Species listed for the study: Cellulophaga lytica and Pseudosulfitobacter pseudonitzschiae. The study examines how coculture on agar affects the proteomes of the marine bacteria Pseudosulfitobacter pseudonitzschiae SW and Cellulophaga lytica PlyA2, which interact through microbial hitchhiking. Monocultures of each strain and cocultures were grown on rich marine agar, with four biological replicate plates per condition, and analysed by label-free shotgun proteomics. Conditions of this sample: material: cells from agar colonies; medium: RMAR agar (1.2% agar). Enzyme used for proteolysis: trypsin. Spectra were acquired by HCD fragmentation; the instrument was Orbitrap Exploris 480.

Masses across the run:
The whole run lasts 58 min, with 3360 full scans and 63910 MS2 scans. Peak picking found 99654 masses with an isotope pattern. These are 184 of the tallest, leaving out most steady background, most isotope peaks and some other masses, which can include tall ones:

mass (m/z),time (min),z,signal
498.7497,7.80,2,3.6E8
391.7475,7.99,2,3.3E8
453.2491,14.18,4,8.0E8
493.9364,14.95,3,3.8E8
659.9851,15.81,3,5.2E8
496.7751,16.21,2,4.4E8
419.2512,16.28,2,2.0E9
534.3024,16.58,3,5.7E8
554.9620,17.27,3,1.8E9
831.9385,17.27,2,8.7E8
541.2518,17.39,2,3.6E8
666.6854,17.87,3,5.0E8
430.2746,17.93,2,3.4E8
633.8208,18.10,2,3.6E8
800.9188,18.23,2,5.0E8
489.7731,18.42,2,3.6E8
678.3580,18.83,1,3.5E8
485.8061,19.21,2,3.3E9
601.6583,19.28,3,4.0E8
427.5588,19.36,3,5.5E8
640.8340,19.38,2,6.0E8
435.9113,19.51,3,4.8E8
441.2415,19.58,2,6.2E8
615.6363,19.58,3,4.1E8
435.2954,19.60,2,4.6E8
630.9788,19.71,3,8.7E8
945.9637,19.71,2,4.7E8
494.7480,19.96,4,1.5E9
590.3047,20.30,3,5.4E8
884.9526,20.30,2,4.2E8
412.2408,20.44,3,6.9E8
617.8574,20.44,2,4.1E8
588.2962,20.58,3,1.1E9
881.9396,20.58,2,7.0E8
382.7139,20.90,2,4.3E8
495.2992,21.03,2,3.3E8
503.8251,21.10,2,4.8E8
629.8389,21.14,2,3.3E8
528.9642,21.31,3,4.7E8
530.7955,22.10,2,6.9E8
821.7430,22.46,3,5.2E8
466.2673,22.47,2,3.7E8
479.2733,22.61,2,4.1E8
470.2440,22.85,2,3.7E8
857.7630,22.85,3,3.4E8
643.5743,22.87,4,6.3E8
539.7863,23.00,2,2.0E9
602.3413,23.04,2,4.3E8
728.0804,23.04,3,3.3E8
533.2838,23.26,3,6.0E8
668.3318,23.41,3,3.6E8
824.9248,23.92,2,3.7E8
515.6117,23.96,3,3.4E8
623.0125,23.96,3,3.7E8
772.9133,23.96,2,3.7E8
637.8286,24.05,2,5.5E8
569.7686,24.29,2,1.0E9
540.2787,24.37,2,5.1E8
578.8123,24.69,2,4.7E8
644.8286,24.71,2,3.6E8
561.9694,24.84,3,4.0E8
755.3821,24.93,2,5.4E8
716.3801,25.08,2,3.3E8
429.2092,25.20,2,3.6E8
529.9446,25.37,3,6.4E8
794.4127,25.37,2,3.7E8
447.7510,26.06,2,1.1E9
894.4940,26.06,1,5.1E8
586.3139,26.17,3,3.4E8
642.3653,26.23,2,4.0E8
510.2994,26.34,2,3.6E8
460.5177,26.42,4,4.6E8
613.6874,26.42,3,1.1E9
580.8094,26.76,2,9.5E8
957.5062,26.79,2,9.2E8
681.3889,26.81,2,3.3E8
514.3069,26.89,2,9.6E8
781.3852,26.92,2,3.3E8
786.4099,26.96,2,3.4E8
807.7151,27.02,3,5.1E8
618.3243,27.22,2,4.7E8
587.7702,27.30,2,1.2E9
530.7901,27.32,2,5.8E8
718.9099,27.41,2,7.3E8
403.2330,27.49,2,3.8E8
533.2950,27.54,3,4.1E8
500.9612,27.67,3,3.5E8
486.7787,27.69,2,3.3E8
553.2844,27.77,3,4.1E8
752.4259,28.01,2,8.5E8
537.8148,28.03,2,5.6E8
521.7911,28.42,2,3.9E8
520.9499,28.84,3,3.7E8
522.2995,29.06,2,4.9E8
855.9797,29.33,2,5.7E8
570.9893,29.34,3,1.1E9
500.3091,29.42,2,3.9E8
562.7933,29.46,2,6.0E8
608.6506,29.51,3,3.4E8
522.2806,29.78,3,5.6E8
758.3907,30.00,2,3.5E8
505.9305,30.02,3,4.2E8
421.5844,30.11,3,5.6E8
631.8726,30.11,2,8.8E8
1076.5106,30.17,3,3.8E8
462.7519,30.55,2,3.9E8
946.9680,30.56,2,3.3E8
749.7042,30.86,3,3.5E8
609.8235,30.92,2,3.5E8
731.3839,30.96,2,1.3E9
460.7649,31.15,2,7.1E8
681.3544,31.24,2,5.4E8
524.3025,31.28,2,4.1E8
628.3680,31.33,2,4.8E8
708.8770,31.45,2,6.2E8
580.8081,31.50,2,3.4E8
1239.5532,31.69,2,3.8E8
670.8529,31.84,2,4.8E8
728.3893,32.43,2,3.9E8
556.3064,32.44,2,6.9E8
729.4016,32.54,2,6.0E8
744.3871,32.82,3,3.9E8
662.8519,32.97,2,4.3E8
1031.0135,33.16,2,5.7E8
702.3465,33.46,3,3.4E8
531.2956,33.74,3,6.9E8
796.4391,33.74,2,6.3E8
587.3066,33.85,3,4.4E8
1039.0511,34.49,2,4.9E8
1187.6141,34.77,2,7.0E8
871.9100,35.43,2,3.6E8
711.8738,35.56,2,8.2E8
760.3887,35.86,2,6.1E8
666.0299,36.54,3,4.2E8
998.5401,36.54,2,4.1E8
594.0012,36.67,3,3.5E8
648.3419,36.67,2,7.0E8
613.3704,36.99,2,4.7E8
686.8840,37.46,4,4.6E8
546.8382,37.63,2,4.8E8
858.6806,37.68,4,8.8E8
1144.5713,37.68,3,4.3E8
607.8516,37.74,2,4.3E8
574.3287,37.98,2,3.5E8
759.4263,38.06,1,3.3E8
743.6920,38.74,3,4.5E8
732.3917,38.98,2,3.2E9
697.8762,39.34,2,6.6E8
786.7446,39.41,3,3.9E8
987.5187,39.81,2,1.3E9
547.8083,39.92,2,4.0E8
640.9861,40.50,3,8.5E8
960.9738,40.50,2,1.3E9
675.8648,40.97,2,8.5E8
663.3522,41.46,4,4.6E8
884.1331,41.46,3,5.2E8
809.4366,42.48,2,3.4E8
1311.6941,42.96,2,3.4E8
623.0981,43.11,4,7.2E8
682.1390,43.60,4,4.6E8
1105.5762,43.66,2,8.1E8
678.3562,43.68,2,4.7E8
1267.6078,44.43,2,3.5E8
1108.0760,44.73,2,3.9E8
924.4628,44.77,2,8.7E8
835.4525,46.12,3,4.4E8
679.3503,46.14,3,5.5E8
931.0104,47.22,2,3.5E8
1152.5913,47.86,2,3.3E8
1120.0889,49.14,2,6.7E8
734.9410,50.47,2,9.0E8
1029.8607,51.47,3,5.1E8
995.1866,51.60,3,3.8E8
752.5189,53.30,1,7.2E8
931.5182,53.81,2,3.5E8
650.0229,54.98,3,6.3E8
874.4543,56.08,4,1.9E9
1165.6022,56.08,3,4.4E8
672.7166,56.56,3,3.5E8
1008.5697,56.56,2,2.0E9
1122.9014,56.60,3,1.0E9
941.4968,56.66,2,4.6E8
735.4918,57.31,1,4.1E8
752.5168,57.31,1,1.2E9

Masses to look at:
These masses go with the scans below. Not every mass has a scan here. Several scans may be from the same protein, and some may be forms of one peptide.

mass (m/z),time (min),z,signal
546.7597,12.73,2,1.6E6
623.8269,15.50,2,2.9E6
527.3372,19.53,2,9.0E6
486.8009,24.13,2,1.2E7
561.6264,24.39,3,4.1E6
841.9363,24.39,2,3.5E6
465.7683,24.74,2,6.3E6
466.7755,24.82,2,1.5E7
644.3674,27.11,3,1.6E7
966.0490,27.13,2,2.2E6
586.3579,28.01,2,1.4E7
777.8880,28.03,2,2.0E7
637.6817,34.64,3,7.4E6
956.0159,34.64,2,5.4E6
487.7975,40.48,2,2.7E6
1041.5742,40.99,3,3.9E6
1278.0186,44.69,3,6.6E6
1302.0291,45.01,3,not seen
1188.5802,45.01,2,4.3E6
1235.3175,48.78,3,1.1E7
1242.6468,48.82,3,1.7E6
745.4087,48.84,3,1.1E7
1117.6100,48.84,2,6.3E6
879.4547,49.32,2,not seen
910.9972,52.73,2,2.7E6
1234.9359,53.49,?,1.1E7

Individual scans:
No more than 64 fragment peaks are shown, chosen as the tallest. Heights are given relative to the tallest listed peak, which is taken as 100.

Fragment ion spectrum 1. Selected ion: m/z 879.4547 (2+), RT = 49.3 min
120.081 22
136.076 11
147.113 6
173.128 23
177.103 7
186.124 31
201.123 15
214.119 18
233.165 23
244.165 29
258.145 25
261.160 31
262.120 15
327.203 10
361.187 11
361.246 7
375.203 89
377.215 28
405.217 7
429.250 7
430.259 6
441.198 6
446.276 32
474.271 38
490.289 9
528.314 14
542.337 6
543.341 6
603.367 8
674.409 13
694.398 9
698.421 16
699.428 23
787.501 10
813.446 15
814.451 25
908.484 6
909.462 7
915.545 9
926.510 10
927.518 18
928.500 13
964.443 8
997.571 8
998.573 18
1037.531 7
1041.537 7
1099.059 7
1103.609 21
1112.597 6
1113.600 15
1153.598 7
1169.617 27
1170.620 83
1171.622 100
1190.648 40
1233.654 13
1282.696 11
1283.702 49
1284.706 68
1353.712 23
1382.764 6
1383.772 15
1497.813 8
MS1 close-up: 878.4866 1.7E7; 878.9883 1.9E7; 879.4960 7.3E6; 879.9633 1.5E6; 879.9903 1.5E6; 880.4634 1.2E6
Fragment annotation: 147.11 -> y(1)+ +K, 361.25 -> y(3)+ +TI, 490.29 -> y(4)+ +E, 603.37 -> y(5)+ +L, 674.41 -> y(6)+ +A, 787.50 -> y(7)+ +L, 915.55 -> y(8)+ +Q, 1103.61 -> y(10)+ +GM, 1190.65 -> y(11)+ +S, 1353.71 -> y(12)+ +Y, 201.12 -> b(2)+ +SL, 258.15 -> b(3)+ +G, 405.22 -> b(4)+ +F, 173.13 -> a(2)+, 120.08 -> imm F, 136.08 -> imm Y
Match: SLGFYSGMQLALETIK, fairly high, 90%
Protein: Peptidoglycan-binding lysin domain protein (Celly_0224, F0RH21)

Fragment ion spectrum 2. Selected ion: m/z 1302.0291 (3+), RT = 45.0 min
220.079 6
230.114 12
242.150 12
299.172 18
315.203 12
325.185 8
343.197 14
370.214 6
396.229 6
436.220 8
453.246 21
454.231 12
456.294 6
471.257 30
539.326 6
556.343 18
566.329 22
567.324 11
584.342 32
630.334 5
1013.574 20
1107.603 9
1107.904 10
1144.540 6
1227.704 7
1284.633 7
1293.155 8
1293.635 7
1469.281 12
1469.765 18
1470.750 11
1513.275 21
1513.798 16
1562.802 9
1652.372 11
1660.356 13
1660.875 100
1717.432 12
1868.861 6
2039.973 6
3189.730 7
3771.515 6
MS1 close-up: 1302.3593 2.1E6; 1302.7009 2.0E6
Fragment annotation: 1013.57 -> y(9)+, 1227.70 -> y(11)+ +TL, 1469.77 -> y(26)++, 1513.28 -> y(27)++ +S, 1562.80 -> y(28)++ +V, 1660.88 -> y(30)++ +PV, 1717.43 -> y(31)++ +I, 230.11 -> b(3)+ +TAG, 343.20 -> b(4)+ +L, 471.26 -> b(5)+ +Q, 584.34 -> b(6)+ +I, 1652.37 -> y(30)-NH3++, 325.19 -> b(4)-H2O+, 453.25 -> b(5)-H2O+, 454.23 -> b(5)-NH3+, 566.33 -> b(6)-H2O+, 567.32 -> b(6)-NH3+, 315.20 -> a(4)+, 556.34 -> a(6)+, 242.15 -> internal LQ, 299.17 -> internal GLQ
Match: TAGLQIPVVSPN(+0.98)LTEQQIGFGNTFYTLPSNEVLRAK, very low, 30% or TAGLQIPVVSPNLTEQQIGFGN(+0.98)TFYTLPSNEVLRAK, very low, 30% or TAGLQIPVVSPNLTEQ(+0.98)QIGFGNTFYTLPSNEVLRAK, very low, 10% or TAGLQIPVVSPNLTEQQ(+0.98)IGFGNTFYTLPSNEVLRAK, very low, 10%
Protein: Peptidoglycan-binding lysin domain protein (Celly_0224, F0RH21), if the peptide is right

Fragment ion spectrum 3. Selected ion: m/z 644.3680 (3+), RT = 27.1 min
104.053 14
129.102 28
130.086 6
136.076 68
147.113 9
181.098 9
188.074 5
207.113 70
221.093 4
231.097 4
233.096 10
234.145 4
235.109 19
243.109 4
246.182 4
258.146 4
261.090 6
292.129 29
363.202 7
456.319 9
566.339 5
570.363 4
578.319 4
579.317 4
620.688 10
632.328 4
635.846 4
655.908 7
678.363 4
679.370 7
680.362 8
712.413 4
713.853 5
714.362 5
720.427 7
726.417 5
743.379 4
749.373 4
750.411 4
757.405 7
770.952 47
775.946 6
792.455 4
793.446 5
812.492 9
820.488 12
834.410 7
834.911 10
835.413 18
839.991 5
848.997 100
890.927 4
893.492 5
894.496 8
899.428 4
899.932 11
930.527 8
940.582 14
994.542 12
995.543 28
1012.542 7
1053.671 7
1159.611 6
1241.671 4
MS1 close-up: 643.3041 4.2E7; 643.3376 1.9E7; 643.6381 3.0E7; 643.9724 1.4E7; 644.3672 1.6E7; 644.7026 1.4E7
Fragment annotation: 147.11 -> y(1)+ +K, 246.18 -> y(2)+ +V, 456.32 -> y(4)+ +PL, 570.36 -> y(5)+ +N, 812.49 -> y(7)+ +EI, 940.58 -> y(8)+ +K, 1053.67 -> y(9)+ +I, 655.91 -> y(11)++ +EK, 720.43 -> y(12)++ +E, 770.95 -> y(13)++ +T, 820.49 -> y(14)++ +V, 849.00 -> y(15)++ +G, 566.34 -> y(15)+++, 930.53 -> y(16)++ +Y, 620.69 -> y(16)+++, 235.11 -> b(2)+ +AY, 292.13 -> b(3)+ +G, 129.10 -> y(1)-H2O+, 130.09 -> y(1)-NH3+, 839.99 -> y(15)-H2O++, 207.11 -> a(2)+, 221.09 -> internal YG, 231.10 -> internal TE, 258.15 -> internal EK, 136.08 -> imm Y
Match: AYGVTEEKIKEINPLVK, high, 99%
Protein: Peptidoglycan-binding lysin domain protein (Celly_0224, F0RH21)

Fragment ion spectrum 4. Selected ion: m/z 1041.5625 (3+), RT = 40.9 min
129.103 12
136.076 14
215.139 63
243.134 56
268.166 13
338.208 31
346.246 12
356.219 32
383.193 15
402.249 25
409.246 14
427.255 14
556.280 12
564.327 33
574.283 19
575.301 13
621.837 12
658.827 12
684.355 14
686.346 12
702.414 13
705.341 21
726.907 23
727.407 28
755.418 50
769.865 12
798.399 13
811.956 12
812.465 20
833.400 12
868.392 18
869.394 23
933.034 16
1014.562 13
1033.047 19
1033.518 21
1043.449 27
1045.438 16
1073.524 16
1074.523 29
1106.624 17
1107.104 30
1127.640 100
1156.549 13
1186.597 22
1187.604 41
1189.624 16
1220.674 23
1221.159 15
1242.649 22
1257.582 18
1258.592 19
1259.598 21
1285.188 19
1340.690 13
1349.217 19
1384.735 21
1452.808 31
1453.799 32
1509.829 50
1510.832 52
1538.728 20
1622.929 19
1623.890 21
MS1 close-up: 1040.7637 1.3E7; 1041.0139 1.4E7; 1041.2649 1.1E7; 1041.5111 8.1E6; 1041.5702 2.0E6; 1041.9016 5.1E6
Fragment annotation: 346.25 -> y(3)+ +AKK, 702.41 -> y(6)+ +QEV, 1127.64 -> y(10)+, 564.33 -> y(10)++, 621.84 -> y(11)++ +D, 1452.81 -> y(13)+ +PL, 726.91 -> y(13)++, 1509.83 -> y(14)+ +G, 755.42 -> y(14)++, 1622.93 -> y(15)+ +I, 811.96 -> y(15)++, 243.13 -> b(2)+ +EI, 356.22 -> b(3)+ +L, 427.26 -> b(4)+ +A, 684.36 -> b(6)+ +QE, 798.40 -> b(7)+ +N, 129.10 -> y(1)-H2O+, 338.21 -> b(3)-H2O+, 409.25 -> b(4)-H2O+, 215.14 -> a(2)+, 268.17 -> internal IGP, 383.19 -> internal GPLD, 136.08 -> imm Y, 727.41 -> y(13)++ isotope, 812.47 -> y(15)++ isotope, 1510.83 -> y(14)+ isotope
Match: EILAQENIANYGAIIGPLDPQSIQEVAKK, fairly high, 90%
Protein: Peptidoglycan-binding lysin domain protein (Celly_0224, F0RH21)

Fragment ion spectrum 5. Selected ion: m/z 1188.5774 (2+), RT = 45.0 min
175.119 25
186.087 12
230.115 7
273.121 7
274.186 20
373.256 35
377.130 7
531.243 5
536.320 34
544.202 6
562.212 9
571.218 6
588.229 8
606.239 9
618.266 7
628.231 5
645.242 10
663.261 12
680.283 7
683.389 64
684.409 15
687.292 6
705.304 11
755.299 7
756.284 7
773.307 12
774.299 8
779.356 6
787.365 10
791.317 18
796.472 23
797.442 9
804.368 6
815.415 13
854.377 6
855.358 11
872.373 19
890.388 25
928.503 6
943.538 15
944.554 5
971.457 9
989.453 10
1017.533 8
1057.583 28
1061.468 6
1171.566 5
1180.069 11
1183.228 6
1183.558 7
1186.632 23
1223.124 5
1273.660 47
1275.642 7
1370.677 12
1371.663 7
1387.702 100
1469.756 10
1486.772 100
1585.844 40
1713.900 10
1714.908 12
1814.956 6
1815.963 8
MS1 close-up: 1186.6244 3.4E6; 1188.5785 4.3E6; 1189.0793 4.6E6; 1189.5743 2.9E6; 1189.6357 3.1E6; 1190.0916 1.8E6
Fragment annotation: 175.12 -> y(1)+ +R, 274.19 -> y(2)+ +V, 373.26 -> y(3)+ +V, 536.32 -> y(4)+ +Y, 683.39 -> y(5)+ +F, 796.47 -> y(6)+ +I, 943.54 -> y(7)+ +F, 1057.58 -> y(8)+ +N, 1186.63 -> y(9)+ +E, 1273.66 -> y(10)+ +S, 1387.70 -> y(11)+ +N, 1486.77 -> y(12)+ +V, 1585.84 -> y(13)+ +V, 1713.90 -> y(14)+ +Q, 1814.96 -> y(15)+ +T, 186.09 -> b(2)+ +GQ, 273.12 -> b(3)+ +S, 562.21 -> b(6)+ +SSD, 663.26 -> b(7)+ +T, 791.32 -> b(8)+ +Q, 890.39 -> b(9)+ +V, 989.45 -> b(10)+ +V, 1370.68 -> y(11)-NH3+, 1469.76 -> y(12)-NH3+, 544.20 -> b(6)-H2O+, 645.24 -> b(7)-H2O+, 773.31 -> b(8)-H2O+, 774.30 -> b(8)-NH3+, 872.37 -> b(9)-H2O+, 1180.07 -> prec-NH3++, 230.12 -> internal TQ, 377.13 -> internal SSSD, 1714.91 -> y(14)+ isotope, 1815.96 -> y(15)+ isotope
Match: GQSSSDTQVVNSENFIFYVVR, high, 99%
Protein: Peptidoglycan-binding lysin domain protein (Celly_0224, F0RH21)

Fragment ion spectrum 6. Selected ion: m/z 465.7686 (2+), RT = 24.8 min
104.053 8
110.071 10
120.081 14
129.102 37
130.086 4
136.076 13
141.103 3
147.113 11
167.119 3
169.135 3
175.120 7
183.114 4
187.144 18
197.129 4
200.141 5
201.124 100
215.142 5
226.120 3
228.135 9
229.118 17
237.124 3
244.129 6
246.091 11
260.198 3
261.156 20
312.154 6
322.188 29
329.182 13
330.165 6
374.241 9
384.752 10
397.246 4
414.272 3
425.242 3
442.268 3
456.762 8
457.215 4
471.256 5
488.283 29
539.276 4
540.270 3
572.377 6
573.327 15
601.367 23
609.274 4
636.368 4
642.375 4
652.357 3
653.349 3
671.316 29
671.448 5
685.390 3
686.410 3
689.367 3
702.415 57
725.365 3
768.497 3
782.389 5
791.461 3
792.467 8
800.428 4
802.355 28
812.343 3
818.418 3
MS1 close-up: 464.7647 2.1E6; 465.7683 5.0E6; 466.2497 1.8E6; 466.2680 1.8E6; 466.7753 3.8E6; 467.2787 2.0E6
Fragment annotation: 147.11 -> y(1)+ +K, 261.16 -> y(2)+ +N, 374.24 -> y(3)+ +I, 488.28 -> y(4)+ +N, 601.37 -> y(5)+ +I, 702.42 -> y(6)+ +T, 229.12 -> b(2)+ +DL, 330.17 -> b(3)+ +T, 129.10 -> y(1)-H2O+, 130.09 -> y(1)-NH3+, 244.13 -> y(2)-NH3+, 471.26 -> y(4)-NH3+, 685.39 -> y(6)-NH3+, 312.15 -> b(3)-H2O+, 425.24 -> b(4)-H2O+, 540.27 -> b(5)-NH3+, 653.35 -> b(6)-NH3+, 201.12 -> a(2)+, 456.76 -> prec-H2O++, 200.14 -> internal IN-CO, 228.14 -> internal IN, 329.18 -> internal TIN, 442.27 -> internal LTIN
Match: DLTININK, high, 99%
Protein: Peptidoglycan-binding lysin domain protein (Celly_0224, F0RH21)

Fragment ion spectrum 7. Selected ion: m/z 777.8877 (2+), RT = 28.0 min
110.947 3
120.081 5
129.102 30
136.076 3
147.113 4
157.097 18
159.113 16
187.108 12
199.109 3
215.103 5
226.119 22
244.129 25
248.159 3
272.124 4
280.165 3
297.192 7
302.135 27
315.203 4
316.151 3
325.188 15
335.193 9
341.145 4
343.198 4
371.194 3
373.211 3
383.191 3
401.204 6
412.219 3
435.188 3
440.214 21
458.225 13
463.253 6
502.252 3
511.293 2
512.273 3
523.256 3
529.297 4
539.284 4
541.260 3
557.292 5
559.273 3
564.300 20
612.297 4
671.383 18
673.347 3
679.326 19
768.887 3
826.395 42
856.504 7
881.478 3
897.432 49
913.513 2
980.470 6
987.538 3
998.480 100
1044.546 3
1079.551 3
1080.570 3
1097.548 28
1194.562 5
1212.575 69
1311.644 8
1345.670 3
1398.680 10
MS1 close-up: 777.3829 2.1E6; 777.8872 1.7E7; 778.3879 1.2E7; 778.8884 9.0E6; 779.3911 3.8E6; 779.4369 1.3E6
Fragment annotation: 147.11 -> y(1)+ +K, 248.16 -> y(2)+ +T, 335.19 -> y(3)+ +S, 463.25 -> y(4)+ +Q, 564.30 -> y(5)+ +T, 679.33 -> y(6)+ +D, 826.40 -> y(7)+ +F, 897.43 -> y(8)+ +A, 998.48 -> y(9)+ +T, 1097.55 -> y(10)+ +V, 1212.58 -> y(11)+ +D, 1311.64 -> y(12)+ +V, 1398.68 -> y(13)+ +S, 157.10 -> b(2)+ +GV, 244.13 -> b(3)+ +S, 343.20 -> b(4)+ +V, 458.23 -> b(5)+ +D, 557.29 -> b(6)+ +V, 980.47 -> y(9)-H2O+, 1194.56 -> y(11)-H2O+, 226.12 -> b(3)-H2O+, 325.19 -> b(4)-H2O+, 440.21 -> b(5)-H2O+, 539.28 -> b(6)-H2O+, 129.10 -> a(2)+, 315.20 -> a(4)+, 529.30 -> a(6)+, 768.89 -> prec-H2O++, 159.11 -> internal VS-CO, 187.11 -> internal VS, 215.10 -> internal VD, 302.14 -> internal SVD, 316.15 -> internal DVT, 401.20 -> internal VSVD, 435.19 -> internal TAFD, 120.08 -> imm F
Match: GVSVDVTAFDTQSTK, high, 99%
Protein: Peptidoglycan-binding lysin domain protein (Celly_0224, F0RH21)
Probably co-isolated: KREDLSALMTAEMGKPIAQSR/3 at m/z 778.08, with 671.38 -> y(6)+, 856.50 -> y(8)+, 913.51 -> b(8)+, 987.54 -> y(9)+, 1044.55 -> b(9)+

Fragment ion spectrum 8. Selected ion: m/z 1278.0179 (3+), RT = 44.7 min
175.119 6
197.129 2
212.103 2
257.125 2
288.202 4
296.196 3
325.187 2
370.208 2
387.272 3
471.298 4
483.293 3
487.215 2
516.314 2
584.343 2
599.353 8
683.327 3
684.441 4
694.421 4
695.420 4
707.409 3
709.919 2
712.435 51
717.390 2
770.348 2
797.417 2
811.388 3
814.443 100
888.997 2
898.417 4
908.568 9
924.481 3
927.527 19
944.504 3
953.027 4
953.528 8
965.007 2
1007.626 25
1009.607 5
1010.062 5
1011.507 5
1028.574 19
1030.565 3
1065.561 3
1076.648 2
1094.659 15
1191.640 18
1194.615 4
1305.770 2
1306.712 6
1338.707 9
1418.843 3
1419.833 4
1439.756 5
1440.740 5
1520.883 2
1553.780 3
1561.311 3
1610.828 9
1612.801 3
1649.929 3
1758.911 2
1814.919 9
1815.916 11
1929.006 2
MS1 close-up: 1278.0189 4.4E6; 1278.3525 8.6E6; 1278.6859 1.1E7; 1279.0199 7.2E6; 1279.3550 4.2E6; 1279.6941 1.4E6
Fragment annotation: 175.12 -> y(1)+ +R, 288.20 -> y(2)+ +L, 387.27 -> y(3)+ +V, 516.31 -> y(4)+ +E, 717.39 -> y(6)+ +SN, 814.44 -> y(7)+ +P, 927.53 -> y(8)+ +L, 1028.57 -> y(9)+ +T, 1191.64 -> y(10)+ +Y, 1338.71 -> y(11)+ +F, 1439.76 -> y(12)+ +T, 1610.83 -> y(14)+ +GN, 1814.92 -> y(16)+ +GF, 471.30 -> b(5)+, 599.35 -> b(6)+ +Q, 712.44 -> b(7)+ +I, 1007.63 -> b(10)+ +PVV, 1094.66 -> b(11)+ +S, 1418.84 -> b(14)+ +PNL, 709.92 -> b(14)++, 889.00 -> b(17)++ +TEQ, 953.03 -> b(18)++ +Q, 797.42 -> y(7)-NH3+, 694.42 -> b(7)-H2O+, 1076.65 -> b(11)-H2O+, 684.44 -> a(7)+, 197.13 -> internal PV, 212.10 -> internal PN, 257.13 -> internal QQ, 296.20 -> internal PVV, 325.19 -> internal PNL, 370.21 -> internal QQI, 487.22 -> internal TEQQ, 953.53 -> b(18)++ isotope, 1815.92 -> y(16)+ isotope
Match: KTAGLQIPVVSPNLTEQQIGFGNTFYTLPSNEVLR, high, 99%
Protein: Peptidoglycan-binding lysin domain protein (Celly_0224, F0RH21)

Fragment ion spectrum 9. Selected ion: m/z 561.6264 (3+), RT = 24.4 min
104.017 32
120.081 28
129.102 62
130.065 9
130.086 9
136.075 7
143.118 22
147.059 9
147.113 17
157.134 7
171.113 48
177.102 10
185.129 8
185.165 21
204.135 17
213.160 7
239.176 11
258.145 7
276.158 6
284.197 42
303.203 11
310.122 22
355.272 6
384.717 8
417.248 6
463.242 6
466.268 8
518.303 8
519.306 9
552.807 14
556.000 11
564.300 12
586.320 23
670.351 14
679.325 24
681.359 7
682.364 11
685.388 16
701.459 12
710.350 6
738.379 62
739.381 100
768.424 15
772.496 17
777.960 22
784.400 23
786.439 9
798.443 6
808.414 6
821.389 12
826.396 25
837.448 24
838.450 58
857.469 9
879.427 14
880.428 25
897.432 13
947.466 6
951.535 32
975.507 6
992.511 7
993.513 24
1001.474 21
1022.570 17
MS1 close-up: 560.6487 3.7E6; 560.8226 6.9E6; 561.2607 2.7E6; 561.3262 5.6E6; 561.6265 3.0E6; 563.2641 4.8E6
Relative to scan 7, the neutral mass is about 128.10 Da heavier. The peaks in common include that scan's y(1)+, y(5)+, y(6)+, y(7)+ and y(8)+. Shifted by that mass: scan 7's b(5)+ to 586.32 (b(6)+ here), b(6)+ to 685.39 (b(7)+ here).
Fragment annotation: 147.11 -> y(1)+ +K, 564.30 -> y(5)+, 679.33 -> y(6)+ +D, 826.40 -> y(7)+ +F, 897.43 -> y(8)+ +A, 586.32 -> b(6)+, 685.39 -> b(7)+ +V, 786.44 -> b(8)+ +T, 857.47 -> b(9)+ +A, 129.10 -> y(1)-H2O+, 130.09 -> y(1)-NH3+, 879.43 -> y(8)-H2O+, 768.42 -> b(8)-H2O+, 384.72 -> b(8)-H2O++, 120.08 -> imm F
Match: KGVSVDVTAFDTQSTK, fairly high, 90%
Protein: Peptidoglycan-binding lysin domain protein (Celly_0224, F0RH21)

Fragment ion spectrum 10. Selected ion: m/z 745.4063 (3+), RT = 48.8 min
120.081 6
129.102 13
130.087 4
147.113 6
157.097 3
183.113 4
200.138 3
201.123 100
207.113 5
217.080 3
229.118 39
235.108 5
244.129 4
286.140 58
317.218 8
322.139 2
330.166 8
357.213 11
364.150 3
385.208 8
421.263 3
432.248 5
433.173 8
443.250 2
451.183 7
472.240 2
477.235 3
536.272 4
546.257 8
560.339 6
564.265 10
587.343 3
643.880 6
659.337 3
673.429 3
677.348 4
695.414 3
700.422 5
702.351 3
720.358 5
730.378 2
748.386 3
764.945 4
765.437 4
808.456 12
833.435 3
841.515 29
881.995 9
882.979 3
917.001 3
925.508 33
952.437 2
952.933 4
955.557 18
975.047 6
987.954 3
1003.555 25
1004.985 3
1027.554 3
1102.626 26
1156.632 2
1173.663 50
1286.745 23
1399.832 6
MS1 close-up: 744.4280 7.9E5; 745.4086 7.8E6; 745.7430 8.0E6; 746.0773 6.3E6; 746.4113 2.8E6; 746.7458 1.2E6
Fragment annotation: 147.11 -> y(1)+ +K, 317.22 -> y(3)+ +GI, 432.25 -> y(4)+ +D, 560.34 -> y(5)+ +K, 673.43 -> y(6)+ +L, 841.52 -> y(8)+ +PA, 421.26 -> y(8)++, 955.56 -> y(9)+ +N, 1102.63 -> y(10)+ +F, 1173.66 -> y(11)+ +A, 587.34 -> y(11)++, 1286.75 -> y(12)+ +I, 643.88 -> y(12)++, 1399.83 -> y(13)+ +L, 700.42 -> y(13)++, 764.95 -> y(14)++ +E, 808.46 -> y(15)++ +S, 882.00 -> y(16)++ +F, 925.51 -> y(17)++ +S, 975.05 -> y(18)++ +V, 1003.56 -> y(19)++ +G, 229.12 -> b(2)+ +DL, 286.14 -> b(3)+ +G, 385.21 -> b(4)+ +V, 472.24 -> b(5)+ +S, 129.10 -> y(1)-H2O+, 130.09 -> y(1)-NH3+, 1156.63 -> y(11)-NH3+, 917.00 -> y(17)-NH3++, 201.12 -> a(2)+, 357.21 -> a(4)+, 157.10 -> internal GV, 207.11 -> internal SF-CO, 217.08 -> internal SE, 235.11 -> internal SF, 244.13 -> internal KD, 322.14 -> internal SFS, 330.17 -> internal SEL, 364.15 -> internal FSE, 443.25 -> internal SELI, 451.18 -> internal SFSE, 477.24 -> internal FSEL, 120.08 -> imm F
Match: DLGVSFSELIAFNPALKDGIK, high, 99%
Protein: Peptidoglycan-binding lysin domain protein (Celly_0224, F0RH21)

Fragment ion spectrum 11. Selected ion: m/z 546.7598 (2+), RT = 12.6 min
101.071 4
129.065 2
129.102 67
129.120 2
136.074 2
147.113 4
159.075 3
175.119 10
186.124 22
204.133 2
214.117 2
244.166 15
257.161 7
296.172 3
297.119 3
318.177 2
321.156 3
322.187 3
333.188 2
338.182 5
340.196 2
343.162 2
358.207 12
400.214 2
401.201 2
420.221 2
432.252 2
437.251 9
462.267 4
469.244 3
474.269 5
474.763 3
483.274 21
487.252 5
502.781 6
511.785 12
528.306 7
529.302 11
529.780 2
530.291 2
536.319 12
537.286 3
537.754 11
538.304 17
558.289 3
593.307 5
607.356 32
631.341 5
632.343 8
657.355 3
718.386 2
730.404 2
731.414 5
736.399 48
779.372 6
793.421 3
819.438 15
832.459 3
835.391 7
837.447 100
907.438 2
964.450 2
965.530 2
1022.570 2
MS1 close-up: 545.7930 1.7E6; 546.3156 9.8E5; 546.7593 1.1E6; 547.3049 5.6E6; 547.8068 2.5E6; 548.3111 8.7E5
Fragment annotation: 175.12 -> y(1)+ +R, 462.27 -> y(4)+ +SLS, 593.31 -> y(5)+ +M, 779.37 -> y(7)+ +GE, 907.44 -> y(8)+ +Q, 964.45 -> y(9)+ +G, 358.21 -> y(3)-NH3+, 297.12 -> b(3)-NH3+, 101.07 -> a(1)+, 537.75 -> prec-H2O++
Match: QGQGEMSLSR, fairly high, 90%
Protein: Peptidoglycan-binding lysin domain protein (Celly_0224, F0RH21)

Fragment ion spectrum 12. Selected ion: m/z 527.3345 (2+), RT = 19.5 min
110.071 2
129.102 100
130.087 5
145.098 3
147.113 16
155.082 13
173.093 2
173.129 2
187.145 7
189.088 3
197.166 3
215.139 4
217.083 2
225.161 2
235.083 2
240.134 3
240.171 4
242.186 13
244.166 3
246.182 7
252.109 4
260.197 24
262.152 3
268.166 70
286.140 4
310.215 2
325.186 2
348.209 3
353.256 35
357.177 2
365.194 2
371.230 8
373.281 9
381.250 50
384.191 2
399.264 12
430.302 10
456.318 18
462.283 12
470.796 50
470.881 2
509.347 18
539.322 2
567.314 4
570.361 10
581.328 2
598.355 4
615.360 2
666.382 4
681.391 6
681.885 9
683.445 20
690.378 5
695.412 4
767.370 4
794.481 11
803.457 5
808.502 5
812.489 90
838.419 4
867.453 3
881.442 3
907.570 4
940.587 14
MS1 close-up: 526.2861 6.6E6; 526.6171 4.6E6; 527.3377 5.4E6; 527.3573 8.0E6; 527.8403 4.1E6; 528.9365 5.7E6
Against scan 3, the neutral mass is about 877.43 Da lighter. The peaks in common include that scan's y(1)+, y(2)+, y(4)+, y(5)+, y(7)+ and y(8)+.
Fragment annotation: 147.11 -> y(1)+ +K, 246.18 -> y(2)+ +V, 456.32 -> y(4)+ +PL, 570.36 -> y(5)+ +N, 683.45 -> y(6)+ +I, 812.49 -> y(7)+ +E, 940.59 -> y(8)+ +K, 470.80 -> y(8)++, 242.19 -> b(2)+ +IK, 371.23 -> b(3)+ +E, 598.36 -> b(5)+ +IN, 695.41 -> b(6)+ +P, 348.21 -> b(6)++, 808.50 -> b(7)+ +L, 907.57 -> b(8)+ +V, 129.10 -> y(1)-H2O+, 130.09 -> y(1)-NH3+, 794.48 -> y(7)-H2O+, 462.28 -> y(8)-NH3++, 225.16 -> b(2)-NH3+, 581.33 -> b(5)-NH3+, 310.22 -> internal PLV, 325.19 -> internal INP, 357.18 -> internal EIN
Match: IKEINPLVK, fairly high, 90%
Protein: Peptidoglycan-binding lysin domain protein (Celly_0224, F0RH21)

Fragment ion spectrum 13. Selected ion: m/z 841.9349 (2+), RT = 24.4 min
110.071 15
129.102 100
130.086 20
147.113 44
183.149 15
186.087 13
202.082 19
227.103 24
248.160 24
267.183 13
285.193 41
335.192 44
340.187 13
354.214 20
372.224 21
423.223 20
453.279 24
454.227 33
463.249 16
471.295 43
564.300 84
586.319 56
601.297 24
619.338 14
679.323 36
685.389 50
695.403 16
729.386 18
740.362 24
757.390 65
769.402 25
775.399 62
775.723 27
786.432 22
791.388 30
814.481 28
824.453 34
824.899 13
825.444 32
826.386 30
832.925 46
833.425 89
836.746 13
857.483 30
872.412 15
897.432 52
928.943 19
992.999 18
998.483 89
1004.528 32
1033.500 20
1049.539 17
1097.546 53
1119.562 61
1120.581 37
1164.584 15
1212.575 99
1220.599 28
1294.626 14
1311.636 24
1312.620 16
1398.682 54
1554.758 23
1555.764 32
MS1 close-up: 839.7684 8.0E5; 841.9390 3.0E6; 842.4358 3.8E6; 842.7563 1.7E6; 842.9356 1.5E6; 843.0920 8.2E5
Same neutral mass as scan 9, in a different charge state and at about the same time. Shared peaks include scan 9's b(7)+, b(8)+, b(9)+, y(1)+, y(5)+, y(6)+, y(7)+ and y(8)+.
Fragment annotation: 147.11 -> y(1)+ +K, 248.16 -> y(2)+ +T, 335.19 -> y(3)+ +S, 463.25 -> y(4)+ +Q, 564.30 -> y(5)+ +T, 679.32 -> y(6)+ +D, 826.39 -> y(7)+ +F, 897.43 -> y(8)+ +A, 998.48 -> y(9)+ +T, 1097.55 -> y(10)+ +V, 1212.58 -> y(11)+ +D, 1311.64 -> y(12)+ +V, 1398.68 -> y(13)+ +S, 1554.76 -> y(15)+ +GV, 285.19 -> b(3)+ +KGV, 372.22 -> b(4)+ +S, 471.30 -> b(5)+ +V, 586.32 -> b(6)+ +D, 685.39 -> b(7)+ +V, 786.43 -> b(8)+ +T, 857.48 -> b(9)+ +A, 1004.53 -> b(10)+ +F, 1119.56 -> b(11)+ +D, 1220.60 -> b(12)+ +T, 129.10 -> y(1)-H2O+, 130.09 -> y(1)-NH3+, 1294.63 -> y(12)-NH3+, 740.36 -> y(14)-H2O++, 267.18 -> b(3)-H2O+, 354.21 -> b(4)-H2O+, 453.28 -> b(5)-H2O+, 769.40 -> b(8)-NH3+, 832.93 -> prec-H2O++, 833.43 -> prec-NH3++, 1555.76 -> y(15)+ isotope
Match: KGVSVDVTAFDTQSTK, high, 99%
Protein: Peptidoglycan-binding lysin domain protein (Celly_0224, F0RH21)

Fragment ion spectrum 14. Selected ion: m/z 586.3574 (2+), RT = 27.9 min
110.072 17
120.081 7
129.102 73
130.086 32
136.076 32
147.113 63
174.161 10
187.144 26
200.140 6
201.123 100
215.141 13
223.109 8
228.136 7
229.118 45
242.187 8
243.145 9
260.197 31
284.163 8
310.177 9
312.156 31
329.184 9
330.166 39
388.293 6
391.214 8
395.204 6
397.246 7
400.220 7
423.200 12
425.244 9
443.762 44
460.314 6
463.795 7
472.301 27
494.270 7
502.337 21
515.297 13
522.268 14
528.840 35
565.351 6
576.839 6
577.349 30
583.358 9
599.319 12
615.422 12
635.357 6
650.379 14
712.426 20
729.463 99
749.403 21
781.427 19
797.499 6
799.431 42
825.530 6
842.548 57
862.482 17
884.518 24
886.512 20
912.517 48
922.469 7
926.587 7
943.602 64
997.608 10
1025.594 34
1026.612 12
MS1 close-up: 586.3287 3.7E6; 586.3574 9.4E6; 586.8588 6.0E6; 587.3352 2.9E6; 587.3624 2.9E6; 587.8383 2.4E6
Compared with scan 6, this peptide measures about 241.18 Da heavier. Shared peaks include that scan's b(2)+, b(3)+ and y(1)+. Moved by the same mass: that scan's y(2)+ to 502.34 (y(4)+ here), y(3)+ to 615.42 (y(5)+ here), y(4)+ to 729.46 (y(6)+ here), y(5)+ to 842.55 (y(7)+ here), y(6)+ to 943.60 (y(8)+ here).
Fragment annotation: 147.11 -> y(1)+ +K, 260.20 -> y(2)+ +L, 388.29 -> y(3)+ +K, 502.34 -> y(4)+ +N, 615.42 -> y(5)+ +I, 729.46 -> y(6)+ +N, 842.55 -> y(7)+ +I, 943.60 -> y(8)+ +T, 472.30 -> y(8)++, 528.84 -> y(9)++ +L, 229.12 -> b(2)+ +DL, 330.17 -> b(3)+ +T, 912.52 -> b(8)+, 1025.59 -> b(9)+ +L, 129.10 -> y(1)-H2O+, 130.09 -> y(1)-NH3+, 242.19 -> y(2)-H2O+, 825.53 -> y(7)-NH3+, 463.80 -> y(8)-NH3++, 312.16 -> b(3)-H2O+, 425.24 -> b(4)-H2O+, 201.12 -> a(2)+, 884.52 -> a(8)+, 997.61 -> a(9)+, 577.35 -> prec-H2O++, 187.14 -> internal LT-CO, 200.14 -> internal IN-CO, 215.14 -> internal LT, 228.14 -> internal IN, 243.15 -> internal NK, 329.18 -> internal TIN
Match: DLTININKLK, high, 99%
Protein: Peptidoglycan-binding lysin domain protein (Celly_0224, F0RH21)

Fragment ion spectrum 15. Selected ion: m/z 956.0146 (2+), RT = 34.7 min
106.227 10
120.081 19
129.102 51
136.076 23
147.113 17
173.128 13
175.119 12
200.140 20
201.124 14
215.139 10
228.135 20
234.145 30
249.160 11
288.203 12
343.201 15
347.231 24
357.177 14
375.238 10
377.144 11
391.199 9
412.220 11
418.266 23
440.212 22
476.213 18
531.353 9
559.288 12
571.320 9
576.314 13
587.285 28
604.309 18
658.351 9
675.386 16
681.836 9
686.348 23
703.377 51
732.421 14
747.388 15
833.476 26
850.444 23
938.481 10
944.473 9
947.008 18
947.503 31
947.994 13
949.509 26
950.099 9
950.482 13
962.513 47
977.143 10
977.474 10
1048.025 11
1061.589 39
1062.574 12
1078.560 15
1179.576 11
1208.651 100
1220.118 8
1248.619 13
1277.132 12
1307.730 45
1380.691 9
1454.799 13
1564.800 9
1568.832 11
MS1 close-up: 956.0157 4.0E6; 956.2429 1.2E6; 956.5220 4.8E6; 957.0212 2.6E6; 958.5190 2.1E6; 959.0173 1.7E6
Fragment annotation: 147.11 -> y(1)+ +K, 234.15 -> y(2)+ +S, 347.23 -> y(3)+ +L, 418.27 -> y(4)+ +A, 531.35 -> y(5)+ +L, 732.42 -> y(7)+ +SN, 833.48 -> y(8)+ +T, 962.51 -> y(9)+ +E, 1061.59 -> y(10)+ +V, 1208.65 -> y(11)+ +F, 1307.73 -> y(12)+ +V, 1454.80 -> y(13)+ +F, 1568.83 -> y(14)+ +N, 343.20 -> b(3)+ +KVD, 604.31 -> b(5)+ +NF, 703.38 -> b(6)+ +V, 850.44 -> b(7)+ +F, 949.51 -> b(8)+ +V, 1078.56 -> b(9)+ +E, 1380.69 -> b(12)+ +TSN, 747.39 -> b(13)++ +L, 1564.80 -> b(14)+ +A, 129.10 -> y(1)-H2O+, 440.21 -> b(4)-NH3+, 587.29 -> b(5)-NH3+, 686.35 -> b(6)-NH3+, 1248.62 -> b(11)-H2O+, 681.84 -> b(12)-H2O++, 576.31 -> a(5)+, 675.39 -> a(6)+, 947.01 -> prec-H2O++, 947.50 -> prec-NH3++, 173.13 -> internal LS-CO, 200.14 -> internal NL-CO, 201.12 -> internal LS, 228.14 -> internal NL, 377.14 -> internal DNF, 476.21 -> internal VDNF, 120.08 -> imm F
Match: KVDNFVFVETSNLALSK, high, 99%
Protein: Peptidoglycan-binding lysin domain protein (Celly_0224, F0RH21)

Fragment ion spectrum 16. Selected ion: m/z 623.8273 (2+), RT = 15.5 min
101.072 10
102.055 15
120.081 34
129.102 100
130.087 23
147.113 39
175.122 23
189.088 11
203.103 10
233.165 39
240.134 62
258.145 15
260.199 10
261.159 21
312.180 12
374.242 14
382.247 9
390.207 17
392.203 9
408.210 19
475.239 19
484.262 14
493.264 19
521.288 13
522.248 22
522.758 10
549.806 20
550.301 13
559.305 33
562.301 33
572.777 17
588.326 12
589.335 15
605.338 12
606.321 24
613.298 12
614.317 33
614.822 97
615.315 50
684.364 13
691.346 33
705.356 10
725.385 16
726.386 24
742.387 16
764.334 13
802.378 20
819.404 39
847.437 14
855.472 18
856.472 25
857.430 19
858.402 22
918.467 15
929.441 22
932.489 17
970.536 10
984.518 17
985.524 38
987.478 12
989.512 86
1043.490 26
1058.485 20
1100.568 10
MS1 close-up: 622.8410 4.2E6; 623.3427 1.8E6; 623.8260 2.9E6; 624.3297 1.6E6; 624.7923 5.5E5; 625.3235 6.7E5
Fragment annotation: 147.11 -> y(1)+ +K, 260.20 -> y(2)+ +I, 374.24 -> y(3)+ +N, 562.30 -> y(5)+ +GM, 691.35 -> y(6)+ +E, 819.40 -> y(7)+ +Q, 932.49 -> y(8)+ +L, 989.51 -> y(9)+ +G, 559.31 -> y(10)++ +K, 258.15 -> b(2)+ +EK, 742.39 -> b(7)+, 129.10 -> y(1)-H2O+, 130.09 -> y(1)-NH3+, 802.38 -> y(7)-NH3+, 1100.57 -> y(10)-NH3+, 550.30 -> y(10)-H2O++, 240.13 -> b(2)-H2O+, 102.06 -> a(1)+, 614.82 -> prec-H2O++, 615.32 -> prec-NH3++, 101.07 -> imm Q
Match: EKGLQEGMNIK, high, 99%
Protein: Peptidoglycan-binding lysin domain protein (Celly_0224, F0RH21)

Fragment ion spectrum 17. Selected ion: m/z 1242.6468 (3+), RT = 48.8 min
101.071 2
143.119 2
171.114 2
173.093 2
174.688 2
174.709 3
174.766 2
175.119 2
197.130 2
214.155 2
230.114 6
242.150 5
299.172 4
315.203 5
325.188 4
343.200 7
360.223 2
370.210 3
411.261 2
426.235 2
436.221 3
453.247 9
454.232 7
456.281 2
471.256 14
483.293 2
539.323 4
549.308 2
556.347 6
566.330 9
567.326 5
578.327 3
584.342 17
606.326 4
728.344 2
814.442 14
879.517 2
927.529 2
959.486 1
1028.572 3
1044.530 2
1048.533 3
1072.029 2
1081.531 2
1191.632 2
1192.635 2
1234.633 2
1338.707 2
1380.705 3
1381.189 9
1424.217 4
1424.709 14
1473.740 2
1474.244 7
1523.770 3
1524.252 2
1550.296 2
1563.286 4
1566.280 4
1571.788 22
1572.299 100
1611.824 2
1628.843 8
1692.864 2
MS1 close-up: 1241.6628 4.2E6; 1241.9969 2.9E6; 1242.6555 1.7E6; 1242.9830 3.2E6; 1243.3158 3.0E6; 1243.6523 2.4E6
Fragment annotation: 175.12 -> y(1)+ +R, 814.44 -> y(7)+, 927.53 -> y(8)+ +L, 1028.57 -> y(9)+ +T, 1191.63 -> y(10)+ +Y, 1338.71 -> y(11)+ +F, 1380.71 -> y(24)++, 1424.22 -> y(25)++ +S, 1473.74 -> y(26)++ +V, 1571.79 -> y(28)++ +PV, 173.09 -> b(2)+ +TA, 230.11 -> b(3)+ +G, 343.20 -> b(4)+ +L, 471.26 -> b(5)+ +Q, 584.34 -> b(6)+ +I, 1563.29 -> y(28)-NH3++, 325.19 -> b(4)-H2O+, 453.25 -> b(5)-H2O+, 454.23 -> b(5)-NH3+, 566.33 -> b(6)-H2O+, 315.20 -> a(4)+, 556.35 -> a(6)+, 242.15 -> internal AGL, 299.17 -> internal GLQ, 370.21 -> internal QQI, 426.24 -> internal PNLT, 101.07 -> imm Q, 1192.64 -> y(10)+ isotope, 1424.71 -> y(25)++ isotope
Match: TAGLQIPVVSPNLTEQQIGFGNTFYTLPSNEVLR plus a sodium ion in place of a proton (+21.982 Da), site not determined, low, 40%
Protein: Peptidoglycan-binding lysin domain protein (Celly_0224, F0RH21), if the peptide is right

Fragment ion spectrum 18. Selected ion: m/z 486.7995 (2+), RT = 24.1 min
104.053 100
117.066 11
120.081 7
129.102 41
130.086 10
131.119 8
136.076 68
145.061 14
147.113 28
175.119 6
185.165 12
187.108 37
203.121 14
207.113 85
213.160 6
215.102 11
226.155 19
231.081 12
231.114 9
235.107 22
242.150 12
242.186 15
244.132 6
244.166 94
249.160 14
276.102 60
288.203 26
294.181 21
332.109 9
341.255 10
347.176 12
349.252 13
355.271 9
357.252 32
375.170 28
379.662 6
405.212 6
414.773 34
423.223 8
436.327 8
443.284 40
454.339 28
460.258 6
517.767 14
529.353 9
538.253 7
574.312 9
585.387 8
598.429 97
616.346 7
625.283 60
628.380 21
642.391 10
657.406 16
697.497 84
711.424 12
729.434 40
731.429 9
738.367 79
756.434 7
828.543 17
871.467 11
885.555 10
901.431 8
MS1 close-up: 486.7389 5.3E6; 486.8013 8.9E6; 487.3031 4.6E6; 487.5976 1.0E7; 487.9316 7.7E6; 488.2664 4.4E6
Fragment annotation: 147.11 -> y(1)+ +K, 244.17 -> y(2)+ +P, 357.25 -> y(3)+ +L, 598.43 -> y(5)+ +LK, 697.50 -> y(6)+ +V, 349.25 -> y(6)++, 828.54 -> y(7)+ +M, 414.77 -> y(7)++, 885.56 -> y(8)+ +G, 443.28 -> y(8)++, 145.06 -> b(2)+ +SG, 276.10 -> b(3)+ +M, 375.17 -> b(4)+ +V, 616.35 -> b(6)+ +LK, 729.43 -> b(7)+ +L, 129.10 -> y(1)-H2O+, 130.09 -> y(1)-NH3+, 226.16 -> y(2)-H2O+, 711.42 -> b(7)-H2O+, 117.07 -> a(2)+, 347.18 -> a(4)+, 185.17 -> internal VL-CO, 213.16 -> internal VL, 242.19 -> internal LK, 341.26 -> internal VLK, 355.27 -> internal LKL, 454.34 -> internal VLKL, 104.05 -> imm M
Match: SGMVLKLPK, high, 99%
Protein: Peptidoglycan-binding lysin domain protein (Celly_0224, F0RH21)
Probably co-isolated: AYISDEFK/2 at m/z 486.74, with 235.11 -> b(2)+, 294.18 -> y(2)+, 423.22 -> y(3)+, 538.25 -> y(4)+, 625.28 -> y(5)+, 738.37 -> y(6)+, 901.43 -> y(7)+

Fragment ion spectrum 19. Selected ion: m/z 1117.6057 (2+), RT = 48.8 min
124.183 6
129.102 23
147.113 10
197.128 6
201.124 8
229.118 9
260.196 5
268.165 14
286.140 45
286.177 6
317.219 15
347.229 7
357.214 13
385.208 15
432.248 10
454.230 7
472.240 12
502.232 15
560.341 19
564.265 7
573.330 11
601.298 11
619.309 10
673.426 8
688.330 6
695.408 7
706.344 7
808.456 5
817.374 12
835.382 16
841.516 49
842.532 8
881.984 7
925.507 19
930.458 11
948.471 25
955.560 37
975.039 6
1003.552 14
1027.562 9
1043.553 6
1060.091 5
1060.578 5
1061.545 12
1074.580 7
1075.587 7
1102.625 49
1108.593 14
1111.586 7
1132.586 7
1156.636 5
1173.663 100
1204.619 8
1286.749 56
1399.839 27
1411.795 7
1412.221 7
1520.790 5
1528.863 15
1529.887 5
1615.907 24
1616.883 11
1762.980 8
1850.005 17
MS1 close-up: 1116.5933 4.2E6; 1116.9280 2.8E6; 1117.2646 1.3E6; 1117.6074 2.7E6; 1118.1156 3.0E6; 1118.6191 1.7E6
Same neutral mass as scan 10, in a different charge state and at about the same time. Recurring here: that scan's y(11)+, y(12)+, y(13)+, y(15)++, y(16)++, y(17)++, y(18)++ and y(19)++.
Fragment annotation: 147.11 -> y(1)+ +K, 260.20 -> y(2)+ +I, 317.22 -> y(3)+ +G, 432.25 -> y(4)+ +D, 560.34 -> y(5)+ +K, 673.43 -> y(6)+ +L, 841.52 -> y(8)+ +PA, 955.56 -> y(9)+ +N, 1102.63 -> y(10)+ +F, 1173.66 -> y(11)+ +A, 1286.75 -> y(12)+ +I, 1399.84 -> y(13)+ +L, 1528.86 -> y(14)+ +E, 1615.91 -> y(15)+ +S, 808.46 -> y(15)++, 1762.98 -> y(16)+ +F, 881.98 -> y(16)++, 1850.01 -> y(17)+ +S, 925.51 -> y(17)++, 975.04 -> y(18)++ +V, 1003.55 -> y(19)++ +G, 1060.09 -> y(20)++ +L, 229.12 -> b(2)+ +DL, 286.14 -> b(3)+ +G, 385.21 -> b(4)+ +V, 472.24 -> b(5)+ +S, 619.31 -> b(6)+ +F, 706.34 -> b(7)+ +S, 835.38 -> b(8)+ +E, 948.47 -> b(9)+ +L, 1061.55 -> b(10)+ +I, 1132.59 -> b(11)+ +A, 129.10 -> y(1)-H2O+, 1156.64 -> y(11)-NH3+, 454.23 -> b(5)-H2O+, 601.30 -> b(6)-H2O+, 688.33 -> b(7)-H2O+, 817.37 -> b(8)-H2O+, 930.46 -> b(9)-H2O+, 1043.55 -> b(10)-H2O+, 201.12 -> a(2)+, 357.21 -> a(4)+, 1108.59 -> prec-H2O++
Match: DLGVSFSELIAFNPALKDGIK, high, 99%
Protein: Peptidoglycan-binding lysin domain protein (Celly_0224, F0RH21)

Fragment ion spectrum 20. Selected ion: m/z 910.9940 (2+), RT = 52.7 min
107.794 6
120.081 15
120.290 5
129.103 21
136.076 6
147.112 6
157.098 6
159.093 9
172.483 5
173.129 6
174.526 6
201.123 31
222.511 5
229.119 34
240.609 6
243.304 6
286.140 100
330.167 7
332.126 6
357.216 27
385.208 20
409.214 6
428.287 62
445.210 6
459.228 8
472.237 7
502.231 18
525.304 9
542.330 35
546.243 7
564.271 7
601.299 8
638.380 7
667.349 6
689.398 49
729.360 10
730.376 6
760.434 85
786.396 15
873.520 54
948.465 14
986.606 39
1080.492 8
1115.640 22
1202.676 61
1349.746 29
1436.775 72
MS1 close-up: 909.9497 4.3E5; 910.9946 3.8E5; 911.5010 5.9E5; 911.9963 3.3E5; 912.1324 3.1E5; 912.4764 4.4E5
Compared with scan 19, the neutral mass is about 413.22 Da lighter. Shared peaks include scan 19's b(2)+, b(3)+, b(4)+, b(5)+, b(9)+ and y(1)+. Shifted by that mass: scan 19's y(8)+ to 428.29 (y(4)+ here), y(9)+ to 542.33 (y(5)+ here), y(10)+ to 689.40 (y(6)+ here), y(11)+ to 760.43 (y(7)+ here), y(12)+ to 873.52 (y(8)+ here).
Fragment annotation: 147.11 -> y(1)+ +K, 428.29 -> y(4)+ +PAL, 542.33 -> y(5)+ +N, 689.40 -> y(6)+ +F, 760.43 -> y(7)+ +A, 873.52 -> y(8)+ +I, 986.61 -> y(9)+ +L, 1115.64 -> y(10)+ +E, 1202.68 -> y(11)+ +S, 1349.75 -> y(12)+ +F, 1436.78 -> y(13)+ +S, 229.12 -> b(2)+ +DL, 286.14 -> b(3)+ +G, 385.21 -> b(4)+ +V, 472.24 -> b(5)+ +S, 948.47 -> b(9)+, 129.10 -> y(1)-H2O+, 525.30 -> y(5)-NH3+, 601.30 -> b(6)-H2O+, 201.12 -> a(2)+, 357.22 -> a(4)+, 157.10 -> internal GV, 330.17 -> internal SEL, 120.08 -> imm F
Match: DLGVSFSELIAFNPALK, high, 99%
Protein: Peptidoglycan-binding lysin domain protein (Celly_0224, F0RH21)

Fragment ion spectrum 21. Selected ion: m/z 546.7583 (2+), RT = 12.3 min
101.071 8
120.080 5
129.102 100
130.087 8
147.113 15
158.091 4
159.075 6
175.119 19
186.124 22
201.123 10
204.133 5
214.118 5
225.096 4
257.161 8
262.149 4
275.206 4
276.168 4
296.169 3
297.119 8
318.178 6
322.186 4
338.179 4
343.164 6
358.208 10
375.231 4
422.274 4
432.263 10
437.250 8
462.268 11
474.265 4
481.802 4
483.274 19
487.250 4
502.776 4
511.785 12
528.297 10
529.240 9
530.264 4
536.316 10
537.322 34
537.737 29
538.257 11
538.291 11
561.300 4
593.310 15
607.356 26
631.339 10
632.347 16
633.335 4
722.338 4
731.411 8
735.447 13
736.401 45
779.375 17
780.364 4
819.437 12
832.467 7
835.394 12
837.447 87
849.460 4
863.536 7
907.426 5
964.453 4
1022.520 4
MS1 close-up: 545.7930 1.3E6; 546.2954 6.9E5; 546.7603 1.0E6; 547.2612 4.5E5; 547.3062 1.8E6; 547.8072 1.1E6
The same precursor as scan 11 and at about the same time. The peaks in common include scan 11's y(1)+, y(4)+, y(5)+, y(7)+, y(8)+ and y(9)+.
Fragment annotation: 175.12 -> y(1)+ +R, 262.15 -> y(2)+ +S, 375.23 -> y(3)+ +L, 462.27 -> y(4)+ +S, 593.31 -> y(5)+ +M, 779.38 -> y(7)+ +GE, 907.43 -> y(8)+ +Q, 964.45 -> y(9)+ +G, 358.21 -> y(3)-NH3+, 297.12 -> b(3)-NH3+, 101.07 -> a(1)+, 158.09 -> a(2)+
Match: QGQGEMSLSR, fairly high, 90%
Protein: Peptidoglycan-binding lysin domain protein (Celly_0224, F0RH21)

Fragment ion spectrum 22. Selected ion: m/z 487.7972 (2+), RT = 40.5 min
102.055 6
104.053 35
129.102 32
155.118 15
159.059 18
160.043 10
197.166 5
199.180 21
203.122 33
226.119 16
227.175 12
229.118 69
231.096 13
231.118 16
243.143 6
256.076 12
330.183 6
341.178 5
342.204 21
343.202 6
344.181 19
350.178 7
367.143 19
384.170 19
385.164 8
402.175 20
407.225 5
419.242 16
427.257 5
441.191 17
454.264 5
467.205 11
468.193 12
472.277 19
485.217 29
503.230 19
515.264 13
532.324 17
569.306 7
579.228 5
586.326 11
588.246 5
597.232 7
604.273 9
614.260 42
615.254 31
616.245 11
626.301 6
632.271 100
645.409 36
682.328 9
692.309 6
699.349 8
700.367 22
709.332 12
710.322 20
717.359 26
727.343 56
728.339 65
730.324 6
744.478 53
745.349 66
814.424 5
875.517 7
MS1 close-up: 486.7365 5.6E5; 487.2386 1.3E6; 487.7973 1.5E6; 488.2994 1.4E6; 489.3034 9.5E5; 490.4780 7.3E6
Fragment annotation: 419.24 -> y(3)+ +PFR, 532.32 -> y(4)+ +L, 645.41 -> y(5)+ +L, 744.48 -> y(6)+ +V, 875.52 -> y(7)+ +M, 231.12 -> b(2)+ +VM, 330.18 -> b(3)+ +V, 203.12 -> a(2)+, 104.05 -> imm M
Match: VMVLLPFR, high, 99%
Protein: Peptidoglycan-binding lysin domain protein (Celly_0224, F0RH21)

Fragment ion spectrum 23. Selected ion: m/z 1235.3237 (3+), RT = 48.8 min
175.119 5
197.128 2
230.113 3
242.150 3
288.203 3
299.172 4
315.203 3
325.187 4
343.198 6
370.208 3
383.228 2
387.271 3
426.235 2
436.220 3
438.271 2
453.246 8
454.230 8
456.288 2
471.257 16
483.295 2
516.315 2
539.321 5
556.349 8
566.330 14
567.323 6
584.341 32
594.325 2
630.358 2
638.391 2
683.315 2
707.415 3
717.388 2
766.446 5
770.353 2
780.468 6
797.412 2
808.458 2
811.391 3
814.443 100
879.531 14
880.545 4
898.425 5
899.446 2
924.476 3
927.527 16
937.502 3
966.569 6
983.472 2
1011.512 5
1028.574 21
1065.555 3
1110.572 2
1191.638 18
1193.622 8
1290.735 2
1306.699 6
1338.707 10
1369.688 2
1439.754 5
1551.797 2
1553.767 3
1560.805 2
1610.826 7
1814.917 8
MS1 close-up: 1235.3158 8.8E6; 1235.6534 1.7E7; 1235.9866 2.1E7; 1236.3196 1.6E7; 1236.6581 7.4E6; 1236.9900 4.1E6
Relative to scan 8, the neutral mass is about 128.08 Da lighter. The peaks in common include that scan's y(7)+, y(8)+, y(9)+, y(10)+, y(11)+, y(12)+, y(14)+ and y(16)+. Moved by the same mass: scan 8's b(7)+ to 584.34 (b(6)+ here), b(10)+ to 879.53 (b(9)+ here), b(11)+ to 966.57 (b(10)+ here), b(14)+ to 1290.74 (b(13)+ here).
Fragment annotation: 175.12 -> y(1)+ +R, 288.20 -> y(2)+ +L, 387.27 -> y(3)+ +V, 516.32 -> y(4)+ +E, 630.36 -> y(5)+ +N, 717.39 -> y(6)+ +S, 814.44 -> y(7)+ +P, 927.53 -> y(8)+ +L, 1028.57 -> y(9)+ +T, 1191.64 -> y(10)+ +Y, 1338.71 -> y(11)+ +F, 1439.75 -> y(12)+ +T, 1610.83 -> y(14)+ +GN, 1814.92 -> y(16)+ +GF, 1369.69 -> y(24)++, 1560.81 -> y(28)++, 230.11 -> b(3)+ +TAG, 343.20 -> b(4)+ +L, 471.26 -> b(5)+ +Q, 584.34 -> b(6)+ +I, 780.47 -> b(8)+ +PV, 879.53 -> b(9)+ +V, 966.57 -> b(10)+ +S, 1290.74 -> b(13)+ +PNL, 797.41 -> y(7)-NH3+, 899.45 -> y(16)-NH3++, 1551.80 -> y(28)-H2O++, 325.19 -> b(4)-H2O+, 453.25 -> b(5)-H2O+, 454.23 -> b(5)-NH3+, 566.33 -> b(6)-H2O+, 315.20 -> a(4)+, 556.35 -> a(6)+, 197.13 -> internal PV, 242.15 -> internal LQ, 299.17 -> internal GLQ, 370.21 -> internal QQI, 383.23 -> internal PVVS, 426.24 -> internal PNLT, 438.27 -> internal QIPV, 594.33 -> internal PVVSPN
Match: TAGLQIPVVSPNLTEQQIGFGNTFYTLPSNEVLR, high, 99%
Protein: Peptidoglycan-binding lysin domain protein (Celly_0224, F0RH21)

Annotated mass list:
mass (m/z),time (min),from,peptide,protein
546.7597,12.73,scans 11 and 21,QGQGEMSLSR,Peptidoglycan-binding lysin domain protein (F0RH21)
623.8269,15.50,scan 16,EKGLQEGMNIK,Peptidoglycan-binding lysin domain protein (F0RH21)
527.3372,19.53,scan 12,IKEINPLVK,Peptidoglycan-binding lysin domain protein (F0RH21)
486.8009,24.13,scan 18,SGMVLKLPK,Peptidoglycan-binding lysin domain protein (F0RH21)
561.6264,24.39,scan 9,KGVSVDVTAFDTQSTK,Peptidoglycan-binding lysin domain protein (F0RH21)
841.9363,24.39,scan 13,KGVSVDVTAFDTQSTK,Peptidoglycan-binding lysin domain protein (F0RH21)
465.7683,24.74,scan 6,DLTININK,Peptidoglycan-binding lysin domain protein (F0RH21)
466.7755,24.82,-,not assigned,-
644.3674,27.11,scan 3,AYGVTEEKIKEINPLVK,Peptidoglycan-binding lysin domain protein (F0RH21)
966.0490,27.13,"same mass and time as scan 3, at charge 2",AYGVTEEKIKEINPLVK,Peptidoglycan-binding lysin domain protein (F0RH21)
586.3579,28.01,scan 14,DLTININKLK,Peptidoglycan-binding lysin domain protein (F0RH21)
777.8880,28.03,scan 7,GVSVDVTAFDTQSTK,Peptidoglycan-binding lysin domain protein (F0RH21)
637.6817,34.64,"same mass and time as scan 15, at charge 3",KVDNFVFVETSNLALSK,Peptidoglycan-binding lysin domain protein (F0RH21)
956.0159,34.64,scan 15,KVDNFVFVETSNLALSK,Peptidoglycan-binding lysin domain protein (F0RH21)
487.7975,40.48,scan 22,VMVLLPFR,Peptidoglycan-binding lysin domain protein (F0RH21)
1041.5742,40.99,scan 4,EILAQENIANYGAIIGPLDPQSIQEVAKK,Peptidoglycan-binding lysin domain protein (F0RH21)
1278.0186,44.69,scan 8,KTAGLQIPVVSPNLTEQQIGFGNTFYTLPSNEVLR,Peptidoglycan-binding lysin domain protein (F0RH21)
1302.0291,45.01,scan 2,TAGLQIPVVSPN(+0.98)LTEQQIGFGNTFYTLPSNEVLRAK (only a guess),"Peptidoglycan-binding lysin domain protein (F0RH21), if the peptide is right"
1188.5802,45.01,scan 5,GQSSSDTQVVNSENFIFYVVR,Peptidoglycan-binding lysin domain protein (F0RH21)
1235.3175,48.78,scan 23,TAGLQIPVVSPNLTEQQIGFGNTFYTLPSNEVLR,Peptidoglycan-binding lysin domain protein (F0RH21)
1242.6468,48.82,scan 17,TAGLQIPVVSPNLTEQQIGFGNTFYTLPSNEVLR with a sodium ion in place of a proton (+21.982 Da) (unlocalised) (only a guess),"Peptidoglycan-binding lysin domain protein (F0RH21), if the peptide is right"
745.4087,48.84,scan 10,DLGVSFSELIAFNPALKDGIK,Peptidoglycan-binding lysin domain protein (F0RH21)
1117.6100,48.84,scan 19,DLGVSFSELIAFNPALKDGIK,Peptidoglycan-binding lysin domain protein (F0RH21)
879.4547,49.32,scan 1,SLGFYSGMQLALETIK,Peptidoglycan-binding lysin domain protein (F0RH21)
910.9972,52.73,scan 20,DLGVSFSELIAFNPALK,Peptidoglycan-binding lysin domain protein (F0RH21)
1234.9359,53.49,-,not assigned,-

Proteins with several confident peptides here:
- Scans 1, 3, 4, 5, 6, 7, 8, 9, 10, 11, 12, 13, 14, 15, 16, 18, 19, 20, 21, 22 and 23: 18 peptides of Peptidoglycan-binding lysin domain protein (Celly_0224, F0RH21). These scans cover residues 328-355, 361-421, 452-459, 484-499, 501-516, 523-585, 631-640 and 646-662 of its 806 residues. Scans 2 and 17 may belong here too.